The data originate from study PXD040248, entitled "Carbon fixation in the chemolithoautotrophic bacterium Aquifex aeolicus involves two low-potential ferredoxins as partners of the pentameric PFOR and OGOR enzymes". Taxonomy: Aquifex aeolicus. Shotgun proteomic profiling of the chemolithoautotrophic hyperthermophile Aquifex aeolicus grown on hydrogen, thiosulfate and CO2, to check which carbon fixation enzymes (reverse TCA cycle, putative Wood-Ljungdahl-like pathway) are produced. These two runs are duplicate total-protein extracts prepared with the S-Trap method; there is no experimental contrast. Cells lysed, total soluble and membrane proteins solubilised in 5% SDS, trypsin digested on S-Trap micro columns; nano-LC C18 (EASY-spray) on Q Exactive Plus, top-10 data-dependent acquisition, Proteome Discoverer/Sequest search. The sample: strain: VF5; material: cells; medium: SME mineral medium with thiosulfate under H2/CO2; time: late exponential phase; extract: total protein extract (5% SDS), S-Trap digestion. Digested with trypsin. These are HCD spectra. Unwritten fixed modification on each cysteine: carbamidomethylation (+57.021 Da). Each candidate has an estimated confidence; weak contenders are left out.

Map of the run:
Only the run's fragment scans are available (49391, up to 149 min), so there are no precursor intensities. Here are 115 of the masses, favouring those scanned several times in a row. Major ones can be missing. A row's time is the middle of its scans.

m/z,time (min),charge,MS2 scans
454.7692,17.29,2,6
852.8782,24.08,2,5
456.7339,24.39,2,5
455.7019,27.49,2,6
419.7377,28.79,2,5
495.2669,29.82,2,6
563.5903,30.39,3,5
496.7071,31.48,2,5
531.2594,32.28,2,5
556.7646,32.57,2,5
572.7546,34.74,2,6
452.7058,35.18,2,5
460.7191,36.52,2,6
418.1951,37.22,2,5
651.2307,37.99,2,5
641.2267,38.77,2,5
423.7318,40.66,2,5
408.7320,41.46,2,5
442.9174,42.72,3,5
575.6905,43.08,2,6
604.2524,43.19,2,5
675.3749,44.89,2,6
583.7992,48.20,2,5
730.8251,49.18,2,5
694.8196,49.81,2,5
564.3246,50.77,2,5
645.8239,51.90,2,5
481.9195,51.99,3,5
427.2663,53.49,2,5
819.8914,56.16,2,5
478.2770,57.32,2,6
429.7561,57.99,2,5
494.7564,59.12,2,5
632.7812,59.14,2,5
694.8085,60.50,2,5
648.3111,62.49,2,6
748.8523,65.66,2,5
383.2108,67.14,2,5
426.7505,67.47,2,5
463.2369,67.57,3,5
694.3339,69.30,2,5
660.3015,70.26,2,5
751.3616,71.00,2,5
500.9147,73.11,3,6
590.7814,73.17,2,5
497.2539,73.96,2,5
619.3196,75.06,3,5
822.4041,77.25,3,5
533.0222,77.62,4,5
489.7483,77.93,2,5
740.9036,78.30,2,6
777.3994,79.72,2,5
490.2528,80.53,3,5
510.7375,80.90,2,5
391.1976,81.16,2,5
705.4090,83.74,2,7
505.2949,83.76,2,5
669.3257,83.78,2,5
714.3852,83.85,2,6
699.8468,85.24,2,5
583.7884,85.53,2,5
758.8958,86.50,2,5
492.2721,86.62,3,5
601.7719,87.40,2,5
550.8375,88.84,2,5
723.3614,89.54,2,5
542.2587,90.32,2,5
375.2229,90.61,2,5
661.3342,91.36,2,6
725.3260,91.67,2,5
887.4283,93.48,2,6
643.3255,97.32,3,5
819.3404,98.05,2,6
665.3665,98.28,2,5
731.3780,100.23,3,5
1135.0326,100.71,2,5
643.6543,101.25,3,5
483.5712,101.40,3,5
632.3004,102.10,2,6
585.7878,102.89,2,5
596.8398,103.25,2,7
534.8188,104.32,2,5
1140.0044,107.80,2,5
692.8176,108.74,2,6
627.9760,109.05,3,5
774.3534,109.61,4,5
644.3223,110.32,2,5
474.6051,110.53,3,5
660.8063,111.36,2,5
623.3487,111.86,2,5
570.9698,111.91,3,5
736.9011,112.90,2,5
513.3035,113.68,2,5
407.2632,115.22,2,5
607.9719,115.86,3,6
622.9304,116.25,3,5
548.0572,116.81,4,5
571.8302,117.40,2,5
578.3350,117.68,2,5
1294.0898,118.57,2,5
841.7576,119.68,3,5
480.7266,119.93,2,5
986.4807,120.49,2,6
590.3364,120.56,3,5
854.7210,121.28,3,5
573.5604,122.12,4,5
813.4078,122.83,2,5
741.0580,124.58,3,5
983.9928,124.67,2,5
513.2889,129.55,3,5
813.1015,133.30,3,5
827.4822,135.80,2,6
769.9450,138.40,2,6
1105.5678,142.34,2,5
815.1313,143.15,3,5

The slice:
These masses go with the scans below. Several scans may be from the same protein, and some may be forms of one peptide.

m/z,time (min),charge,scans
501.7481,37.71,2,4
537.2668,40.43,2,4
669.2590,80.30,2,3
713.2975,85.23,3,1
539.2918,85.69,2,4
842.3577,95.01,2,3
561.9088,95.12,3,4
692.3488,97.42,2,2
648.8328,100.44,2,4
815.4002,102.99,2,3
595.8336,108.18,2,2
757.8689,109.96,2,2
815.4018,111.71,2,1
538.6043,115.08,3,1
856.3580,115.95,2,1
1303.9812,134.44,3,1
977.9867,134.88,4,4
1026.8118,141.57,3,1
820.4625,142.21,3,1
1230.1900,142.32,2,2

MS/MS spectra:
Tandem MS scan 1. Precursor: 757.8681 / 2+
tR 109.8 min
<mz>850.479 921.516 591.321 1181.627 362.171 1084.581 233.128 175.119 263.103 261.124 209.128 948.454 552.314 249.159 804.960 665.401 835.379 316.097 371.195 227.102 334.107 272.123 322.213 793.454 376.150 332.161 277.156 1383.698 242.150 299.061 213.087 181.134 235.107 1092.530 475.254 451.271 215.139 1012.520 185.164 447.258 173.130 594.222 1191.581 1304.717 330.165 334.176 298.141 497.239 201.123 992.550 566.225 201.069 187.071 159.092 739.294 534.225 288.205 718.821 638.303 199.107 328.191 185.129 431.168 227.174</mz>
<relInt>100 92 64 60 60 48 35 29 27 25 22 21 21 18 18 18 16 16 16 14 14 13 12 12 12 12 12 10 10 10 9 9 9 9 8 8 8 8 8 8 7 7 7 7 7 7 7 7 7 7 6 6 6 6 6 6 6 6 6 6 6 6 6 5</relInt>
Call: MSDPYAGQLTYIR
Estimated probability: 0.99
Alternatives: -
Annotation: y1 (175.119) | b2-18 (201.069) | DP internal (213.087) | LT internal (215.139) | PY-28 internal (233.128) | YA internal (235.107) | QL internal (242.150) | YI-28 internal (249.159) | PY internal (261.124) | YI internal (277.156) | y2 (288.205) | b3-18 (316.097) | PYA internal (332.161) | b3 (334.107) | DPY internal (376.150) | y3 (451.271) | y4 (552.314) | a5 (566.225) | y10^2 (591.321) | b5 (594.222) | y5 (665.401) | y6 (793.454) | y7 (850.479) | y8 (921.516) | y9 (1084.581) | y10 (1181.627) | y12 (1383.698)

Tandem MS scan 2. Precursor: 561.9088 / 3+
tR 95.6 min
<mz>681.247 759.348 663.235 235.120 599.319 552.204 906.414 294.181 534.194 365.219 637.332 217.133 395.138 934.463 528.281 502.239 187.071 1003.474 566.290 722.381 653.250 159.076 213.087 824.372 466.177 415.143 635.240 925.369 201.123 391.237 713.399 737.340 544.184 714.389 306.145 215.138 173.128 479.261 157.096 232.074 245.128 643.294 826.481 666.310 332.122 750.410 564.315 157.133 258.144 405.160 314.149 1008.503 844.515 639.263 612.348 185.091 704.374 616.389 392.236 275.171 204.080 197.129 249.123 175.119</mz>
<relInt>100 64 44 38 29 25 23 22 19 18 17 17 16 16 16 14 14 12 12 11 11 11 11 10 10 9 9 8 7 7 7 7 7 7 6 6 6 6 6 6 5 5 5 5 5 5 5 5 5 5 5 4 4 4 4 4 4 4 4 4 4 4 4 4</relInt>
Call: HPSDDEPFCAYAFK
Estimated probability: 0.99
Alternatives: -
Annotation: PS-28 internal (157.096) | PS internal (185.091) | CA-28 internal (204.080) | PF-28 internal (217.133) | CA internal (232.074) | b2 (235.120) | PF internal (245.128) | y2 (294.181) | AYA internal (306.145) | b6-18^2 (332.122) | y3 (365.219) | CAY internal (395.138) | PFC internal (405.160) | PSDD internal (415.143) | CAYA internal (466.177) | y8^2 (502.239) | y4 (528.281) | b5-18 (534.194) | b5 (552.204) | y5 (599.319) | PFCAY internal (639.263) | a6 (653.250) | b6-18 (663.235) | b6 (681.247) | y6 (759.348) | y7 (906.414) | b8 (925.369) | y8 (1003.474)

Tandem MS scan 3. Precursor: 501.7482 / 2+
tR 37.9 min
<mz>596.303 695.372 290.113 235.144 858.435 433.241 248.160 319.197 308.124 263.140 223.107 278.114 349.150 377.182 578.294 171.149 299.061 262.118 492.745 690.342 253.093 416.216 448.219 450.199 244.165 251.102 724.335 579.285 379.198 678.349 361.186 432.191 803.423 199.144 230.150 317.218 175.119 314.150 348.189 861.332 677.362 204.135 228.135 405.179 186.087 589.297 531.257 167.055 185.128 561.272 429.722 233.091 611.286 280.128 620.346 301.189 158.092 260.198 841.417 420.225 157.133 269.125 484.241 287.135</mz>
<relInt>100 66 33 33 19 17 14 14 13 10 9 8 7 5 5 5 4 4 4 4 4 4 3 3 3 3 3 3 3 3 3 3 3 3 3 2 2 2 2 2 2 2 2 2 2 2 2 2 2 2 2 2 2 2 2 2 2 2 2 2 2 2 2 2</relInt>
Call: GSYVYNATK
Estimated probability: 0.99
Alternatives: -
Annotation: NA-28 internal (158.092) | NA internal (186.087) | SY-28 internal (223.107) | y2-18 (230.150) | SY-18 internal (233.091) | YV-28 internal (235.144) | y2 (248.160) | SY internal (251.102) | YV internal (263.140) | NAT-18 internal (269.125) | YN internal (278.114) | a3 (280.128) | NAT internal (287.135) | b3-18 (290.113) | y3-18 (301.189) | b3 (308.124) | y3 (319.197) | y6^2 (348.189) | YNA internal (349.150) | VYN internal (377.182) | y4-17 (416.216) | y7^2 (429.722) | y4 (433.241) | VYNA internal (448.219) | YNAT internal (450.199) | precursor-18^2 (492.745) | y5-18 (578.294) | y5 (596.303) | y6-18 (677.362) | y6-17 (678.349) | y6 (695.372) | y7 (858.435)

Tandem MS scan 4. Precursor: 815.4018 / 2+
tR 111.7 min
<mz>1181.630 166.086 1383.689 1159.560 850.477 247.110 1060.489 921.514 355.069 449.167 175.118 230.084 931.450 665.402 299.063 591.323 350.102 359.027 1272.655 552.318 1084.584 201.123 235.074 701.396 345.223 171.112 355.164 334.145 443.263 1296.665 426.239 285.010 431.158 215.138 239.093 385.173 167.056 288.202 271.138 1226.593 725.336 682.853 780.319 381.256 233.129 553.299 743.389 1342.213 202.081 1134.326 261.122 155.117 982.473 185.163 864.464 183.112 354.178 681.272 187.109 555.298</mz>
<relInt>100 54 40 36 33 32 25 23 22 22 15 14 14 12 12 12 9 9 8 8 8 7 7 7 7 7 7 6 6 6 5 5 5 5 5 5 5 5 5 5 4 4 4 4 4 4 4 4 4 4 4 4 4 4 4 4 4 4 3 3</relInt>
Relative to scan 1, the neutral mass is about 115.07 Da heavier. Recurring here: that scan's y4, y5, y7, y8, y9, y10, y10^2 and y12. Shifted by that mass: scan 1's b3 to 449.167 (b4 here).
Call: VM(ox)SDPYAGQLTYIR
Estimated probability: 0.99
Alternatives: -
Annotation: y1 (175.118) | b2-64 (183.112) | LT internal (215.138) | PY-28 internal (233.129) | M(ox)S internal (235.074) | b2 (247.110) | PY internal (261.122) | y2 (288.202) | b3 (334.145) | M(ox)SD internal (350.102) | b4-64 (385.173) | b4-18 (431.158) | b4 (449.167) | y4 (552.318) | y10^2 (591.323) | y5 (665.402) | b7 (780.319) | y7 (850.477) | y8 (921.514) | b10-18 (1060.489) | y9 (1084.584) | y10 (1181.630) | y11 (1296.665) | y12 (1383.689)

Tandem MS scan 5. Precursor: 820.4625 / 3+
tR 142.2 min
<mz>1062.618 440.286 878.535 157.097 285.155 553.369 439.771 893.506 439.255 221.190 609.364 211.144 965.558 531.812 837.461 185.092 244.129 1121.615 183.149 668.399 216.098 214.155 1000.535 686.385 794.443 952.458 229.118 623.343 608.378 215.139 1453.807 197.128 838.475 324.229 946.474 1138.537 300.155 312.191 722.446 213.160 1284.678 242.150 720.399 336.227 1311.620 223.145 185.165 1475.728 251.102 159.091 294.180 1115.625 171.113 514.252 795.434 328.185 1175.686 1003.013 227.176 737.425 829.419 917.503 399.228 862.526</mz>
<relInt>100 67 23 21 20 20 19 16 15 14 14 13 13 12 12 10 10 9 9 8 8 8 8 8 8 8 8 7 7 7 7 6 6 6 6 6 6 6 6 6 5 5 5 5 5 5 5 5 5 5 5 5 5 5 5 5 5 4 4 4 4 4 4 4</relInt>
Call: GVQPLLDAVIDYLPSPIDLPPVK
Estimated probability: 0.99
Alternatives: -
Annotation: b2 (157.097) | AV internal (171.113) | PL-28 internal (183.149) | PS internal (185.092) | VI-28 internal (185.165) | PV internal (197.128) | PL internal (211.144) | VI internal (213.160) | LL internal (227.176) | LD internal (229.118) | b3 (285.155) | PPV internal (294.180) | LDA internal (300.155) | PLL internal (324.229) | VID internal (328.185) | PLLD internal (439.255) | y8^2 (439.771) | y4 (440.286) | y10^2 (531.812) | y5 (553.369) | b6 (608.378) | PLLDAV internal (609.364) | PSPIDL internal (623.343) | y6 (668.399) | b8 (794.443) | y8 (878.535) | b9 (893.506) | y17-18^2 (917.503) | y9 (965.558) | y10 (1062.618) | b11 (1121.615) | y11 (1175.686) | b12 (1284.678) | y13 (1453.807)

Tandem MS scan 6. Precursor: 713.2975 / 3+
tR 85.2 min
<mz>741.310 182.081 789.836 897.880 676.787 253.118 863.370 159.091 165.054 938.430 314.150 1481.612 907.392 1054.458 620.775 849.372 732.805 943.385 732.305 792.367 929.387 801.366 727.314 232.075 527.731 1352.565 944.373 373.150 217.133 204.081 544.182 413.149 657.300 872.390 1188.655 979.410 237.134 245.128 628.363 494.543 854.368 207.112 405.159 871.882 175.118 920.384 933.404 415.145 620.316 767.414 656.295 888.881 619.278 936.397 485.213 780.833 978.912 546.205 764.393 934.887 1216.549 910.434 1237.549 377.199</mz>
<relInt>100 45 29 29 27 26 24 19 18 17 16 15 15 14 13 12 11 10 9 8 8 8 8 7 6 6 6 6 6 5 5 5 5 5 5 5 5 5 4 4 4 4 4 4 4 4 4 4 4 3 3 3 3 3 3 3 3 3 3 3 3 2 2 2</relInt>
Call: TGEEEVRHPSDDEPFCAY
Estimated probability: 0.99
Alternatives: -
Annotation: y1 (182.081) | CA-28 internal (204.081) | PF-28 internal (217.133) | CA internal (232.075) | PF internal (245.128) | y2 (253.118) | PFC internal (405.159) | y3 (413.149) | PSDD internal (415.145) | b5 (546.205) | b11^2 (619.278) | b12^2 (676.787) | b13-18^2 (732.305) | b13-18^2+i (732.805) | b13^2 (741.310) | b14-18^2 (780.833) | b14^2 (789.836) | b7 (801.366) | b15-18^2 (854.368) | b15^2 (863.370) | a8 (910.434) | b8 (938.430) | b16^2 (943.385) | b17^2 (978.912) | b17^2+i (979.410) | b11 (1237.549) | b12 (1352.565) | b13 (1481.612)

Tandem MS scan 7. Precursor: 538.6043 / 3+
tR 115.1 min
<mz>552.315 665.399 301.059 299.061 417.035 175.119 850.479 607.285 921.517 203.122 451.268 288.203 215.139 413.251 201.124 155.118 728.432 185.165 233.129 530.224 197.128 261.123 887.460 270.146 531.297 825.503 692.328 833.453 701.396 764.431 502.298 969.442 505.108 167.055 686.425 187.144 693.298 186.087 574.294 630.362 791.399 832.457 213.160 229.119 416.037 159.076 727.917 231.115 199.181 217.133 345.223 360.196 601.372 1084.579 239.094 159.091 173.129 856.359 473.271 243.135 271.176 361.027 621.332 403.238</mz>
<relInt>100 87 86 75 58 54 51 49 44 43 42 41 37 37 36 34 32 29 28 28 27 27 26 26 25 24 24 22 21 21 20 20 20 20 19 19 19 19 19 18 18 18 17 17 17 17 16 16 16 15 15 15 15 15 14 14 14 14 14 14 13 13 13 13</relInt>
Compared with scan 4, the neutral mass is about 16.00 Da lighter. The peaks in common include scan 4's y1, y2, y4, y5, y7, y8 and y9. Shifted by that mass: scan 4's b2 to 231.115.
Call: VMSDPYAGQLTYIR
Estimated probability: 0.99
Alternatives: -
Annotation: y1 (175.119) | a2 (203.122) | b2 (231.115) | y2-17 (271.176) | y2 (288.203) | y3 (451.268) | b5 (530.224) | y4 (552.315) | y5 (665.399) | b6 (693.298) | y7-17 (833.453) | y7 (850.479) | y8 (921.517) | y9 (1084.579)

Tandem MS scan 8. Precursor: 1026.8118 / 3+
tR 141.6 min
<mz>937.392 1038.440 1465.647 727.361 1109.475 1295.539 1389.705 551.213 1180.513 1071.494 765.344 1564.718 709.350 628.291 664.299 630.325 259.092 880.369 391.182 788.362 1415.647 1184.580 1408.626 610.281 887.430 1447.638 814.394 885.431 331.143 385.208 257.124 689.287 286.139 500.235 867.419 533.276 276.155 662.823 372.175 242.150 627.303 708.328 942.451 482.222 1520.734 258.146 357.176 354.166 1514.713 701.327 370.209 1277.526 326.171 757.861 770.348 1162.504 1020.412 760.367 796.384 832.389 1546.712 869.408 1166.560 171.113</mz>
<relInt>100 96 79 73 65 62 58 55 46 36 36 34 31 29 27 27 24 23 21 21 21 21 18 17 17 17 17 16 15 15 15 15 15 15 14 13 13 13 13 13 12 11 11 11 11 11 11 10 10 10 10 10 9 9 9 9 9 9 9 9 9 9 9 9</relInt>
Call: EEIQQVSAGEICAVVGLDAATGDTLCDEK
Estimated probability: 0.99
Alternatives: -
Annotation: AV internal (171.113) | IQ internal (242.150) | QQ internal (257.124) | y2-18 (258.146) | b2 (259.092) | y2 (276.155) | GLD internal (286.139) | CAV internal (331.143) | b3-18 (354.166) | GLDA internal (357.176) | IQQ internal (370.209) | b3 (372.175) | VGLD internal (385.208) | y3 (391.182) | b4-18 (482.222) | b4 (500.235) | y4 (551.213) | b5-18 (610.281) | b5 (628.291) | y5 (664.299) | b6-18 (709.350) | b6 (727.361) | y6 (765.344) | b7-18 (796.384) | b7 (814.394) | y16^2 (832.389) | b8-18 (867.419) | y7 (880.369) | b8 (885.431) | y8 (937.392) | b9 (942.451) | y9 (1038.440) | b10 (1071.494) | y10 (1109.475) | y11-18 (1162.504) | b11-18 (1166.560) | y11 (1180.513) | b11 (1184.580) | y12-18 (1277.526) | y12 (1295.539) | y13 (1408.626) | b13 (1415.647) | y14-18 (1447.638) | y14 (1465.647) | b14 (1514.713) | y15-18 (1546.712) | y15 (1564.718)

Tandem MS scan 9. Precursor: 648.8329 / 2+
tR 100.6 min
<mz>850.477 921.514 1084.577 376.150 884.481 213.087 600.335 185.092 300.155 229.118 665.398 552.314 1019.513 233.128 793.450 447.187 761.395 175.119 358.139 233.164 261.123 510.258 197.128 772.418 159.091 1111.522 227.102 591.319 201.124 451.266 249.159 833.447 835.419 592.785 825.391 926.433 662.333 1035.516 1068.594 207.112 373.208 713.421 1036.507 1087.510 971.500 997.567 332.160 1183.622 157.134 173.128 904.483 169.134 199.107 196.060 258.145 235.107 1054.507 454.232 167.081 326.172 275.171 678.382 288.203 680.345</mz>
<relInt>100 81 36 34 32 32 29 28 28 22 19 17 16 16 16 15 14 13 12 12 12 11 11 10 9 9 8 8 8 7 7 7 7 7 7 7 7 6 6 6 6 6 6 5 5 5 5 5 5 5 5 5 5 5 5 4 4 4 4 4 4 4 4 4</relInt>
Compared with scan 1, the neutral mass is about 218.07 Da lighter. Recurring here: scan 1's y3, y4, y5, y6, y7, y8, y9 and y10^2. Moved by the same mass: that scan's b5 to 376.150 (b3 here).
Call: DPYAGQLTYIR
Estimated probability: 0.99
Alternatives: -
Annotation: y1 (175.119) | a2 (185.092) | YA-28 internal (207.112) | b2 (213.087) | PY-28 internal (233.128) | YA internal (235.107) | PY internal (261.123) | y2 (288.203) | PYA internal (332.160) | b3-18 (358.139) | b3 (376.150) | b4 (447.187) | y3 (451.266) | y4 (552.314) | y10^2 (591.319) | y5 (665.398) | y6 (793.450) | y7-17 (833.447) | y7 (850.477) | y8-17 (904.483) | y8 (921.514) | y9 (1084.577)

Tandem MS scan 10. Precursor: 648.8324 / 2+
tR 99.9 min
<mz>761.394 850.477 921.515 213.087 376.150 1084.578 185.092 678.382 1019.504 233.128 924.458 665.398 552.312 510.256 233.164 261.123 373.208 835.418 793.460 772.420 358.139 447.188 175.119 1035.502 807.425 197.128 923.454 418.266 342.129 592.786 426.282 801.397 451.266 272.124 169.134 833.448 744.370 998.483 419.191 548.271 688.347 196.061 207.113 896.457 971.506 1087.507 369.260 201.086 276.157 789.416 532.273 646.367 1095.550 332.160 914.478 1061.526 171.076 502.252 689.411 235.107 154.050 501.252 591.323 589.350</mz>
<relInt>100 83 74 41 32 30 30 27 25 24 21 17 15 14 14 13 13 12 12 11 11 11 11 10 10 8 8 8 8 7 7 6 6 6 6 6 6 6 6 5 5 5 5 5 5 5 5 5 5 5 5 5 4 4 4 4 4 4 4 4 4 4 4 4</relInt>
Same precursor as scan 9. Shared peaks include scan 9's y3, y4, y5, y6, y7, y8, y9 and y10^2.
Call: DPYAGQLTYIR
Estimated probability: 0.99
Alternatives: -
Annotation: y1 (175.119) | a2 (185.092) | YA-28 internal (207.113) | b2 (213.087) | PY-28 internal (233.128) | YA internal (235.107) | PY internal (261.123) | PYA internal (332.160) | b3-18 (358.139) | b3 (376.150) | a4 (419.191) | b4 (447.188) | y3 (451.266) | y4 (552.312) | y10^2 (591.323) | y5 (665.398) | y6 (793.460) | y7-17 (833.448) | y7 (850.477) | y8 (921.515) | y9 (1084.578)

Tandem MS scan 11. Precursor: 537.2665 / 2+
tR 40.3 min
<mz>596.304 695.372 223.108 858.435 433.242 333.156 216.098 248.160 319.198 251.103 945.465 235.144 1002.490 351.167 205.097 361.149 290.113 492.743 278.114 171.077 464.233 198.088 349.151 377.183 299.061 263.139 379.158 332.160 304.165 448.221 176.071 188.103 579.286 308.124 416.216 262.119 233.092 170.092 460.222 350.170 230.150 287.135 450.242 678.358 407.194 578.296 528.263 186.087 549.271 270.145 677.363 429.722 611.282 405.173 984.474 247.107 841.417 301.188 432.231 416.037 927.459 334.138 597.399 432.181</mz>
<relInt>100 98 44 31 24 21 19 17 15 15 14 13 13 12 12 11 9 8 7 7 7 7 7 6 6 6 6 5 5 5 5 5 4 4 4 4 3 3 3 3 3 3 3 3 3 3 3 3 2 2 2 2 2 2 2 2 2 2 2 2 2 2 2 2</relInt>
Relative to scan 3, this peptide measures about 71.04 Da heavier. Shared peaks include that scan's y2, y3, y4, y5, y6, y7 and y7^2. Shifted by that mass: scan 3's b3 to 379.158 (b4 here).
Call: AGSYVYNATK
Estimated probability: 0.99
Alternatives: -
Annotation: NA internal (186.087) | a3 (188.103) | b3-18 (198.088) | b3 (216.098) | SY-28 internal (223.108) | y2-18 (230.150) | SY-18 internal (233.092) | YV-28 internal (235.144) | y2 (248.160) | SY internal (251.103) | YV internal (263.139) | YN internal (278.114) | NAT internal (287.135) | GSY-18 internal (290.113) | y3-18 (301.188) | GSY internal (308.124) | y3 (319.198) | SYV-18 internal (332.160) | YNA internal (349.151) | SYV internal (350.170) | a4 (351.167) | b4-18 (361.149) | VYN internal (377.183) | b4 (379.158) | GSYV internal (407.194) | y4-17 (416.216) | y7^2 (429.722) | y4 (433.242) | VYNA internal (448.221) | b5-18 (460.222) | y8-18^2 (464.233) | y9-18^2 (492.743) | precursor-18^2 (528.263) | y5-18 (578.296) | y5 (596.304) | y6-18 (677.363) | y6 (695.372) | y7-17 (841.417) | y7 (858.435) | y8-18 (927.459) | y8 (945.465) | y9-18 (984.474) | y9 (1002.490)

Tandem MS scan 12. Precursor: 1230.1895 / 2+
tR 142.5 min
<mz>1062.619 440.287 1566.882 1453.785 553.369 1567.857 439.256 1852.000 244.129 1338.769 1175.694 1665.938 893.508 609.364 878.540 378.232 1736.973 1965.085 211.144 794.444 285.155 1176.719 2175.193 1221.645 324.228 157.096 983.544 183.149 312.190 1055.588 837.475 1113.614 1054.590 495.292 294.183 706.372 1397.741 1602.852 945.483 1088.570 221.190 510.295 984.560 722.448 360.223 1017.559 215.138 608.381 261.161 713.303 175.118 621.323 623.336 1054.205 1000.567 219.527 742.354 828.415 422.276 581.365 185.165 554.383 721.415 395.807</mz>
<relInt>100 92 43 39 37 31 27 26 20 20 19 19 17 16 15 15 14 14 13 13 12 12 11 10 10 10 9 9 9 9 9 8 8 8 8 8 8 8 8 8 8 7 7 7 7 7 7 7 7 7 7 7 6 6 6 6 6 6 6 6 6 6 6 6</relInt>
Same neutral mass as scan 5, at another charge and at about the same time. The peaks in common include scan 5's b8, b9, y4, y5, y8, y10, y11 and y13.
Call: GVQPLLDAVIDYLPSPIDLPPVK
Estimated probability: 0.99
Alternatives: -
Annotation: b2 (157.096) | PL-28 internal (183.149) | PL internal (211.144) | b3 (285.155) | PLL internal (324.228) | y4-18 (422.276) | PLLD internal (439.256) | y4 (440.287) | b5 (495.292) | PLLDA internal (510.295) | y5 (553.369) | b6 (608.381) | PSPIDL internal (623.336) | b7-17 (706.372) | b8 (794.444) | y8 (878.540) | b9 (893.508) | y10 (1062.619) | y11 (1175.694) | y12 (1338.769) | b13 (1397.741) | y13 (1453.785) | y14 (1566.882) | y15 (1665.938) | y16 (1736.973) | y17 (1852.000) | y18 (1965.085) | y20 (2175.193)

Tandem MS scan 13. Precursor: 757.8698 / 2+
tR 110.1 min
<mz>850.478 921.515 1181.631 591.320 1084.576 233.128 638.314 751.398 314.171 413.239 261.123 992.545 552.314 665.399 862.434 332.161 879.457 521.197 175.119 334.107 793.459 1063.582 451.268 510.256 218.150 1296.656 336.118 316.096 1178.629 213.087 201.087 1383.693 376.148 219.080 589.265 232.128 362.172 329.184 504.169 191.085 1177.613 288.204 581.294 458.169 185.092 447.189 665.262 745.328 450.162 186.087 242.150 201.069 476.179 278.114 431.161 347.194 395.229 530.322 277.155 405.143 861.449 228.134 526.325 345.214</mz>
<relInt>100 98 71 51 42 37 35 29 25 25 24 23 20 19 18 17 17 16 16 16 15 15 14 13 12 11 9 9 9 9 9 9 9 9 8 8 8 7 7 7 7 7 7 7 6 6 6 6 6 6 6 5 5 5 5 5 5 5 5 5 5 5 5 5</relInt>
The same precursor as scan 1 and at about the same time. The peaks in common include that scan's y5, y6, y7, y8, y9, y10, y10^2 and y12.
Call: MSDPYAGQLTYIR
Estimated probability: 0.99
Alternatives: -
Annotation: y1 (175.119) | DP-28 internal (185.092) | GQ internal (186.087) | a2 (191.085) | b2-18 (201.069) | DP internal (213.087) | b2 (219.080) | PY-28 internal (233.128) | QL internal (242.150) | PY internal (261.123) | YI internal (277.155) | y2 (288.204) | b3-18 (316.096) | PYA internal (332.161) | b3 (334.107) | DPY internal (376.148) | b4 (431.161) | DPYA internal (447.189) | y3 (451.268) | y4 (552.314) | y10^2 (591.320) | b6 (665.262) | y5 (665.399) | y6 (793.459) | y7 (850.478) | y8 (921.515) | y9 (1084.576) | y10 (1181.631) | y11 (1296.656) | y12 (1383.693)

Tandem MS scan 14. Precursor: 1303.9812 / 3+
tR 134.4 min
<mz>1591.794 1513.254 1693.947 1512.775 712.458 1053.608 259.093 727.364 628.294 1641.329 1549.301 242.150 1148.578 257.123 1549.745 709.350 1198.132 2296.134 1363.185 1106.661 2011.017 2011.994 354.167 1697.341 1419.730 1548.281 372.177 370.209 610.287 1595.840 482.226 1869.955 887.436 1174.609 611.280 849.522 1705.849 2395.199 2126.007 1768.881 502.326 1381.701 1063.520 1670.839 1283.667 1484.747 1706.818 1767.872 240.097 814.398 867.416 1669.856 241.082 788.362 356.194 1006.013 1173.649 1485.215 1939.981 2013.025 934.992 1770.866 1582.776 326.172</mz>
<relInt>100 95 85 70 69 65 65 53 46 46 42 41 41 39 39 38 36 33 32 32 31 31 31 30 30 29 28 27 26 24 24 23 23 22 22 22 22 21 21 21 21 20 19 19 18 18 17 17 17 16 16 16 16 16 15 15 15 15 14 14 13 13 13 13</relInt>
Call: EEIQQVSAGEICAVVGLDAATGDTLCDEKHPIILEK with an M+1 precursor
Estimated probability: 0.99
Alternatives: -
Annotation: b2-18 (241.082) | IQ internal (242.150) | QQ internal (257.123) | b2 (259.093) | b3-18 (354.167) | QQV internal (356.194) | IQQ internal (370.209) | b3 (372.177) | b4-18 (482.226) | y4 (502.326) | b5-18 (610.287) | b5 (628.294) | b6-18 (709.350) | y6 (712.458) | b6 (727.364) | b7 (814.398) | y7 (849.522) | b8-18 (867.416) | y16^2 (934.992) | y18^2 (1006.013) | y19^2 (1063.520) | y9 (1106.661) | y21^2 (1148.578) | y22^2 (1198.132) | y25^2 (1363.185) | y11 (1381.701) | y26^2 (1419.730) | y28^2 (1512.775) | y29^2 (1548.281) | y30-18^2 (1582.776) | y30^2 (1591.794) | y13 (1595.840) | y31^2 (1641.329) | y15 (1767.872) | y15+i (1768.881) | y17 (1939.981) | y18 (2011.017) | y21 (2296.134) | y22 (2395.199)

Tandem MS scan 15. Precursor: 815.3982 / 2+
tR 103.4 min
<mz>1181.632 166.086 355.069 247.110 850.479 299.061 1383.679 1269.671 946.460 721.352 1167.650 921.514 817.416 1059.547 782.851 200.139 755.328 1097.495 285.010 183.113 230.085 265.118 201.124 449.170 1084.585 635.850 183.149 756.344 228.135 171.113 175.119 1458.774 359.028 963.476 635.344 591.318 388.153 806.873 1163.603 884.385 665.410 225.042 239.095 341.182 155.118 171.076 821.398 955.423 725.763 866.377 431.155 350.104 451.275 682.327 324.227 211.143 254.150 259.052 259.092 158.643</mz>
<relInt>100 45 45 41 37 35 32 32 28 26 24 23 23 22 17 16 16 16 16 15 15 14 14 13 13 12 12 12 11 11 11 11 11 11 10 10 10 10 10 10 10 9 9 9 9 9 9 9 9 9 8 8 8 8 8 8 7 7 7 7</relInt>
Same precursor as scan 4, but 8 min earlier. Shared peaks include scan 4's b4, y1, y7, y8, y9, y10, y10^2 and y12.
Call: VM(ox)SDPYAGQLTYIR
Estimated probability: 0.99
Alternatives: -
Annotation: y1 (175.119) | b2-64 (183.113) | b2 (247.110) | M(ox)SD internal (350.104) | b4-18 (431.155) | b4 (449.170) | y10^2 (591.318) | y7 (850.479) | y8 (921.514) | y9 (1084.585) | y10 (1181.632) | y12 (1383.679)
Another precursor seems to contribute: AVTSPLLEGNTIEGAR/2 at m/z 814.44, with b2 (171.113) | y8 (817.416) | y9 (946.460) | y10 (1059.547) | y12 (1269.671)

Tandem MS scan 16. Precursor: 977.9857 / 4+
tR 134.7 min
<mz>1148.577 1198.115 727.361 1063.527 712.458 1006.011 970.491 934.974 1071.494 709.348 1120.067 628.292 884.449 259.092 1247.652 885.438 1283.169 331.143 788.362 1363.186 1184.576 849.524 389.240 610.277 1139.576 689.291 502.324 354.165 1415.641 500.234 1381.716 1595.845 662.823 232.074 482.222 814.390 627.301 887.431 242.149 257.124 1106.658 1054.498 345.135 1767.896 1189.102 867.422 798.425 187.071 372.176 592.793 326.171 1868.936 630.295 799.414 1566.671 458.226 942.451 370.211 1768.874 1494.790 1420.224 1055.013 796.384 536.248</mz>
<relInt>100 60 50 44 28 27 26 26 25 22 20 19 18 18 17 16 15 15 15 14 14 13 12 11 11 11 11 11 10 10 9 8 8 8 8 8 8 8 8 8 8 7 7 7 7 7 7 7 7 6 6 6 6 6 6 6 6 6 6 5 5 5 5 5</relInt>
Compared with scan 8, this peptide measures about 830.50 Da heavier. The peaks in common include scan 8's b5, b6, b7, b8, b9, b10, b11 and b13. Shifted by that mass: that scan's y2 to 1106.658 (y9 here), y4 to 1381.716 (y11 here), y5 to 1494.790 (y12 here), y6 to 1595.845 (y13 here), y8 to 1767.896 (y15 here).
Call: EEIQQVSAGEICAVVGLDAATGDTLCDEKHPIILEK
Estimated probability: 0.99
Alternatives: -
Annotation: GE internal (187.071) | CA internal (232.074) | IQ internal (242.149) | QQ internal (257.124) | b2 (259.092) | CAV internal (331.143) | b3-18 (354.165) | IQQ internal (370.211) | b3 (372.176) | y3 (389.240) | b4-18 (482.222) | b4 (500.234) | y4 (502.324) | b5-18 (610.277) | b5 (628.292) | y19^3 (709.348) | y6 (712.458) | b6 (727.361) | b7-18 (796.384) | y13^2 (798.425) | b7 (814.390) | y7 (849.524) | b8-18 (867.422) | y15^2 (884.449) | b8 (885.438) | y16^2 (934.974) | b9 (942.451) | y17^2 (970.491) | y18^2 (1006.011) | y19-17^2 (1055.013) | y19^2 (1063.527) | b10 (1071.494) | y9 (1106.658) | y20^2 (1120.067) | y21-18^2 (1139.576) | y21^2 (1148.577) | b11 (1184.576) | y22-18^2 (1189.102) | y22^2 (1198.115) | y23^2 (1247.652) | y24^2 (1283.169) | y25^2 (1363.186) | y11 (1381.716) | b13 (1415.641) | y12 (1494.790) | y13 (1595.845) | y15 (1767.896) | y16 (1868.936)

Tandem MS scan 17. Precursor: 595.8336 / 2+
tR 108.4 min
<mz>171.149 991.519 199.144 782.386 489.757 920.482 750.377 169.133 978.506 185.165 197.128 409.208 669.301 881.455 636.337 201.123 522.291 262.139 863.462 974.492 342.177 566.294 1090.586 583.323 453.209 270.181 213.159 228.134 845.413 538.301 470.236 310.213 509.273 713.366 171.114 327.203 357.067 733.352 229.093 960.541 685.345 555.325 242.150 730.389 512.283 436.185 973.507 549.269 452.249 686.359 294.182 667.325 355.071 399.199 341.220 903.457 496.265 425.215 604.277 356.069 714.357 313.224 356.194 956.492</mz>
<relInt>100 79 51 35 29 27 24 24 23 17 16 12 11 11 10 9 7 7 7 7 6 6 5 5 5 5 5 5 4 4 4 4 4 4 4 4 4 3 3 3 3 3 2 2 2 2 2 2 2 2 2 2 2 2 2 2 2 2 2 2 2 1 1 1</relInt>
Call: LVPVLCGSAFK
Estimated probability: 0.98
Alternatives: -
Annotation: a2 (185.165) | b2 (213.159) | y2 (294.182) | b3 (310.213) | y4 (452.249) | y9^2 (489.757) | y5 (509.273) | y6 (669.301) | y7 (782.386) | y8 (881.455) | y9 (978.506)
Another precursor seems to contribute: VVAGINNLFDK/2 at m/z 595.33, with b2 (199.144) | y2 (262.139) | b3 (270.181) | b4 (327.203) | y3 (409.208) | y4 (522.291) | y5 (636.337) | y6 (750.377) | y7 (863.462) | y8 (920.482) | y9 (991.519) | y10 (1090.586)

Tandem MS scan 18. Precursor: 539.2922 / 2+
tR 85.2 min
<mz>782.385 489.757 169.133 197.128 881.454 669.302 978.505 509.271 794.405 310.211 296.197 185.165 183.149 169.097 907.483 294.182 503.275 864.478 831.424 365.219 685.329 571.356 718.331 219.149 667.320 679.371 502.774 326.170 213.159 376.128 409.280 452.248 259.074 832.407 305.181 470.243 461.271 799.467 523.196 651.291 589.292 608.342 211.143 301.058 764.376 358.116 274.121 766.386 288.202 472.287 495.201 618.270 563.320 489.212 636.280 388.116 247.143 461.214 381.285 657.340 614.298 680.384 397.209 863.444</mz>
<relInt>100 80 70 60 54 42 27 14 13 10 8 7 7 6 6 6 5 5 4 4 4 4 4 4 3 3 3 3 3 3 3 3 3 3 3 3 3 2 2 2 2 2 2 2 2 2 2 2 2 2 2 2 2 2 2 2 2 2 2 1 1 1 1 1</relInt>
Against scan 17, this peptide measures about 113.08 Da lighter. Shared peaks include scan 17's y2, y4, y5, y6, y7, y8, y9 and y9^2. Shifted by that mass: that scan's b3 to 197.128 (b2 here).
Call: VPVLCGSAFK
Estimated probability: 0.99
Alternatives: -
Annotation: a2 (169.133) | VL-28 internal (185.165) | b2 (197.128) | VL internal (213.159) | LC internal (274.121) | y2 (294.182) | b3 (296.197) | PVL internal (310.211) | y3 (365.219) | CGSA internal (376.128) | a4 (381.285) | b4 (409.280) | y4 (452.248) | PVLC internal (470.243) | y9^2 (489.757) | y5 (509.271) | PVLCGS internal (614.298) | y6-18 (651.291) | y6 (669.302) | y7-18 (764.376) | b8-18 (766.386) | y7 (782.385) | y8-18 (863.444) | y8 (881.454) | y9 (978.505)

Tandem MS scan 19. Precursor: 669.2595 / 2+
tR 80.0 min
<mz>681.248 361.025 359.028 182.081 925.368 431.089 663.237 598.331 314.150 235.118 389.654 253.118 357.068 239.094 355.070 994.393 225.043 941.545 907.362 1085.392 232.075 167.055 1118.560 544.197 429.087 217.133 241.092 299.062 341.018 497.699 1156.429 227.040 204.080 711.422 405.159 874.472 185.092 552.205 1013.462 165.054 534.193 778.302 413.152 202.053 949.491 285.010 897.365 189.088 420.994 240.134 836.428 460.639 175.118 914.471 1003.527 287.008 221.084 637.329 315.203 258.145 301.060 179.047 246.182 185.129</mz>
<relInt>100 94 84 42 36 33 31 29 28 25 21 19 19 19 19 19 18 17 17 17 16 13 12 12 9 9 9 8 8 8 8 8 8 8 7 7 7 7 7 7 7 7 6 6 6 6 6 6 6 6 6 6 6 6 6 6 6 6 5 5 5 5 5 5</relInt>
Relative to scan 2, the neutral mass is about 346.20 Da lighter. Recurring here: that scan's b2, b5, b6 and b8. Moved by the same mass: that scan's y4 to 182.081 (y1 here), y5 to 253.118 (y2 here), y6 to 413.152 (y3 here).
Call: HPSDDEPFCAY
Estimated probability: 0.99
Alternatives: -
Annotation: y1 (182.081) | b2 (235.118) | y2 (253.118) | b7^2 (389.654) | PFC internal (405.159) | y3 (413.152) | b5-18 (534.193) | b5 (552.205) | b6-18 (663.237) | b6 (681.248) | b7 (778.302) | b8-18 (907.362) | b8 (925.368) | b9 (1085.392) | b10 (1156.429)

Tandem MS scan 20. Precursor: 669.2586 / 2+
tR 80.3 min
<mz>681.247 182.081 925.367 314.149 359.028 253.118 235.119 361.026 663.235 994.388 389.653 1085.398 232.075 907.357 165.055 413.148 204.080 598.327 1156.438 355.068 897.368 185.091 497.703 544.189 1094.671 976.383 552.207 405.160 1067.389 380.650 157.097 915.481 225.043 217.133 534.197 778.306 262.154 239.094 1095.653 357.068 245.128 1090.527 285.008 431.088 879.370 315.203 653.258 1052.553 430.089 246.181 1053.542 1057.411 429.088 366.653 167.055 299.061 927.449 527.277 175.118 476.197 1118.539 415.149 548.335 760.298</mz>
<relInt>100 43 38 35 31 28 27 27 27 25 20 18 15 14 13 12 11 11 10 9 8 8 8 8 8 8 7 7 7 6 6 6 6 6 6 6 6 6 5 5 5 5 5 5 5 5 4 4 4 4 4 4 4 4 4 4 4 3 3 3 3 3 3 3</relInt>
The same precursor as scan 19 and at about the same time. Shared peaks include that scan's b7, b7^2, b8, b9, b10, y1, y2 and y3.
Call: HPSDDEPFCAY
Estimated probability: 0.99
Alternatives: -
Annotation: PS-28 internal (157.097) | y1 (182.081) | PS internal (185.091) | CA-28 internal (204.080) | PF-28 internal (217.133) | CA internal (232.075) | b2 (235.119) | PF internal (245.128) | y2 (253.118) | b7-18^2 (380.650) | b7^2 (389.653) | PFC internal (405.160) | y3 (413.148) | PSDD internal (415.149) | PFCA internal (476.197) | b5-18 (534.197) | PSDDE internal (544.189) | b5 (552.207) | b6-18 (663.235) | b6 (681.247) | b7 (778.306) | a8 (897.368) | b8-18 (907.357) | b8 (925.367) | b9-18 (1067.389) | b9 (1085.398) | b10 (1156.438)

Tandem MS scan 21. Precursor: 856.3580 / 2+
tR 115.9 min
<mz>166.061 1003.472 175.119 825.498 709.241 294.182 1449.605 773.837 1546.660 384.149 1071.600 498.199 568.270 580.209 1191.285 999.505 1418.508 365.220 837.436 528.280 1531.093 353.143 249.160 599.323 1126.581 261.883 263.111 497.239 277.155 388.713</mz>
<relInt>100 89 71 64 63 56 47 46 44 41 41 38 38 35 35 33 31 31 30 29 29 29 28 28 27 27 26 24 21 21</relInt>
Compared with scan 2, the neutral mass is about 28.00 Da heavier. Recurring here: scan 2's y2, y3, y4, y5 and y8. Shifted by that mass: that scan's b2 to 263.111, b5 to 580.209, b6 to 709.241.
Call: (fo)-HPSDDEPFCAYAFK
Estimated probability: 0.85
Alternatives: something else (prob. 0.15)
Annotation: b1 (166.061) | b2 (263.111) | y2-17 (277.155) | y2 (294.182) | y3 (365.220) | y4 (528.280) | b5 (580.209) | y5 (599.323) | b6 (709.241) | y13^2 (773.837) | y8 (1003.472) | b12 (1418.508) | y12 (1449.605) | y13 (1546.660)

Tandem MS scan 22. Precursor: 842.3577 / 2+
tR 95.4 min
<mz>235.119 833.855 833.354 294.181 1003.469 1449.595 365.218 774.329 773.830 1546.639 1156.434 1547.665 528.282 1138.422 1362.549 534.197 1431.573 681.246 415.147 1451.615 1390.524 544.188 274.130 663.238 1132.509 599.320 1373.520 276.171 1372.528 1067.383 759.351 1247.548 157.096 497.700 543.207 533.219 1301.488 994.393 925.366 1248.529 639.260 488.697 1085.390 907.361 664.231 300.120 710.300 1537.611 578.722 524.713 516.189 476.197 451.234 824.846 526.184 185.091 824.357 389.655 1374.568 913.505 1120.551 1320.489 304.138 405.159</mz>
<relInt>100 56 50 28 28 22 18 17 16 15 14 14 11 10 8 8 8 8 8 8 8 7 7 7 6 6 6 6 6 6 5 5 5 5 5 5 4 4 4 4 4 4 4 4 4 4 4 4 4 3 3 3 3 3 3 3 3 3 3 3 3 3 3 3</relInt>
The same neutral mass as scan 2, at another charge and at about the same time. Shared peaks include that scan's b6, b8, y2, y3, y4, y5, y6 and y8.
Call: HPSDDEPFCAYAFK
Estimated probability: 0.99
Alternatives: -
Annotation: PS-28 internal (157.096) | PS internal (185.091) | b2 (235.119) | y2-18 (276.171) | y2 (294.181) | PSD internal (300.120) | b3-18 (304.138) | y3 (365.218) | b7^2 (389.655) | PFC internal (405.159) | PSDD internal (415.147) | PFCA internal (476.197) | y4 (528.282) | b5-18 (534.197) | b9^2 (543.207) | PSDDE internal (544.188) | b10^2 (578.722) | y5 (599.320) | PFCAY internal (639.260) | b6-18 (663.238) | b6 (681.246) | PFCAYA internal (710.300) | y6 (759.351) | y13^2 (773.830) | y13^2+i (774.329) | precursor-18^2 (833.354) | precursor-17^2 (833.855) | b8-18 (907.361) | b8 (925.366) | y8 (1003.469) | b9-18 (1067.383) | b9 (1085.390) | y9 (1132.509) | b10-18 (1138.422) | b10 (1156.434) | y10 (1247.548) | b11-18 (1301.488) | y11 (1362.549) | b12-18 (1372.528) | b12-18+i (1373.520) | b12 (1390.524) | y12-18 (1431.573) | y12 (1449.595) | b13 (1537.611) | y13 (1546.639)

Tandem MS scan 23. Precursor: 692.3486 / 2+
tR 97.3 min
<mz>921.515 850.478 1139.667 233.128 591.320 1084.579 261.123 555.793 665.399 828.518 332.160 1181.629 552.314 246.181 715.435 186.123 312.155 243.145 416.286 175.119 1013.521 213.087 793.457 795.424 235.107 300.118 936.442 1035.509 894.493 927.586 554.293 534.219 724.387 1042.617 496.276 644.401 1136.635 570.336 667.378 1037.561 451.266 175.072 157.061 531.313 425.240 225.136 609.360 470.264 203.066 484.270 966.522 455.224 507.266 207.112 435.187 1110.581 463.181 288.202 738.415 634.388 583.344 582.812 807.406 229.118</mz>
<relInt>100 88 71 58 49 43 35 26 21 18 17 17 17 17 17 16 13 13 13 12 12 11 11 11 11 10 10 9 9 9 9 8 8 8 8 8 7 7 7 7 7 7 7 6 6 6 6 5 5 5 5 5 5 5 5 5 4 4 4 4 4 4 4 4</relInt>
Against scan 9, this peptide measures about 87.03 Da heavier. The peaks in common include that scan's y3, y4, y5, y6, y7, y8, y9 and y10^2. Moved by the same mass: that scan's b2 to 300.118 (b3 here), b3 to 463.181 (b4 here), b4 to 534.219 (b5 here).
Call: SDPYAGQLTYIR
Estimated probability: 0.99
Alternatives: -
Annotation: a2 (175.072) | y1 (175.119) | b2 (203.066) | YA-28 internal (207.112) | DP internal (213.087) | PY-28 internal (233.128) | YA internal (235.107) | PY internal (261.123) | y2 (288.202) | b3 (300.118) | PYA internal (332.160) | a4 (435.187) | y3 (451.266) | b4 (463.181) | b5 (534.219) | y4 (552.314) | y10^2 (591.320) | y5 (665.399) | y6 (793.457) | y7 (850.478) | y8 (921.515) | y9 (1084.579) | y10 (1181.629)

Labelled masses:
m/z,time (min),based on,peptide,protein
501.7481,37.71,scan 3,GSYVYNATK,fusA
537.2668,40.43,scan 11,AGSYVYNATK,fusA
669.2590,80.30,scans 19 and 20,HPSDDEPFCAY,fusA
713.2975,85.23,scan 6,TGEEEVRHPSDDEPFCAY,fusA
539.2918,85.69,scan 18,VPVLCGSAFK,fusA
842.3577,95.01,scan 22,HPSDDEPFCAYAFK,fusA
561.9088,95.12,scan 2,HPSDDEPFCAYAFK,fusA
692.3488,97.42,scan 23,SDPYAGQLTYIR,fusA
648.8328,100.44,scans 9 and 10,DPYAGQLTYIR,fusA
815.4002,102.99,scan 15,VM(ox)SDPYAGQLTYIR,fusA
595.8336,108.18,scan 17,LVPVLCGSAFK,fusA
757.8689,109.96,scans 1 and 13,MSDPYAGQLTYIR,fusA
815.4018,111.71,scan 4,VM(ox)SDPYAGQLTYIR,fusA
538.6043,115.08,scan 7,VMSDPYAGQLTYIR,fusA
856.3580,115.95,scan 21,(fo)-HPSDDEPFCAYAFK,fusA
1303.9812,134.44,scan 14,EEIQQVSAGEICAVVGLDAATGDTLCDEKHPIILEK with an M+1 precursor,fusA
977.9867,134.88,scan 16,EEIQQVSAGEICAVVGLDAATGDTLCDEKHPIILEK,fusA
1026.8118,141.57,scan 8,EEIQQVSAGEICAVVGLDAATGDTLCDEK,fusA
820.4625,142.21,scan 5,GVQPLLDAVIDYLPSPIDLPPVK,fusA
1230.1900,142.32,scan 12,GVQPLLDAVIDYLPSPIDLPPVK,fusA

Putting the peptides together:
- Scans 1, 2, 3, 4, 5, 6, 7, 8, 9, 10, 11, 12, 13, 14, 15, 16, 17, 18, 19, 20, 21, 22 and 23: 14 peptides of Elongation factor G (fusA, O66428). These scans cover residues 258-268, 271-293, 299-333, 341-350 and 368-403 of its 699 residues.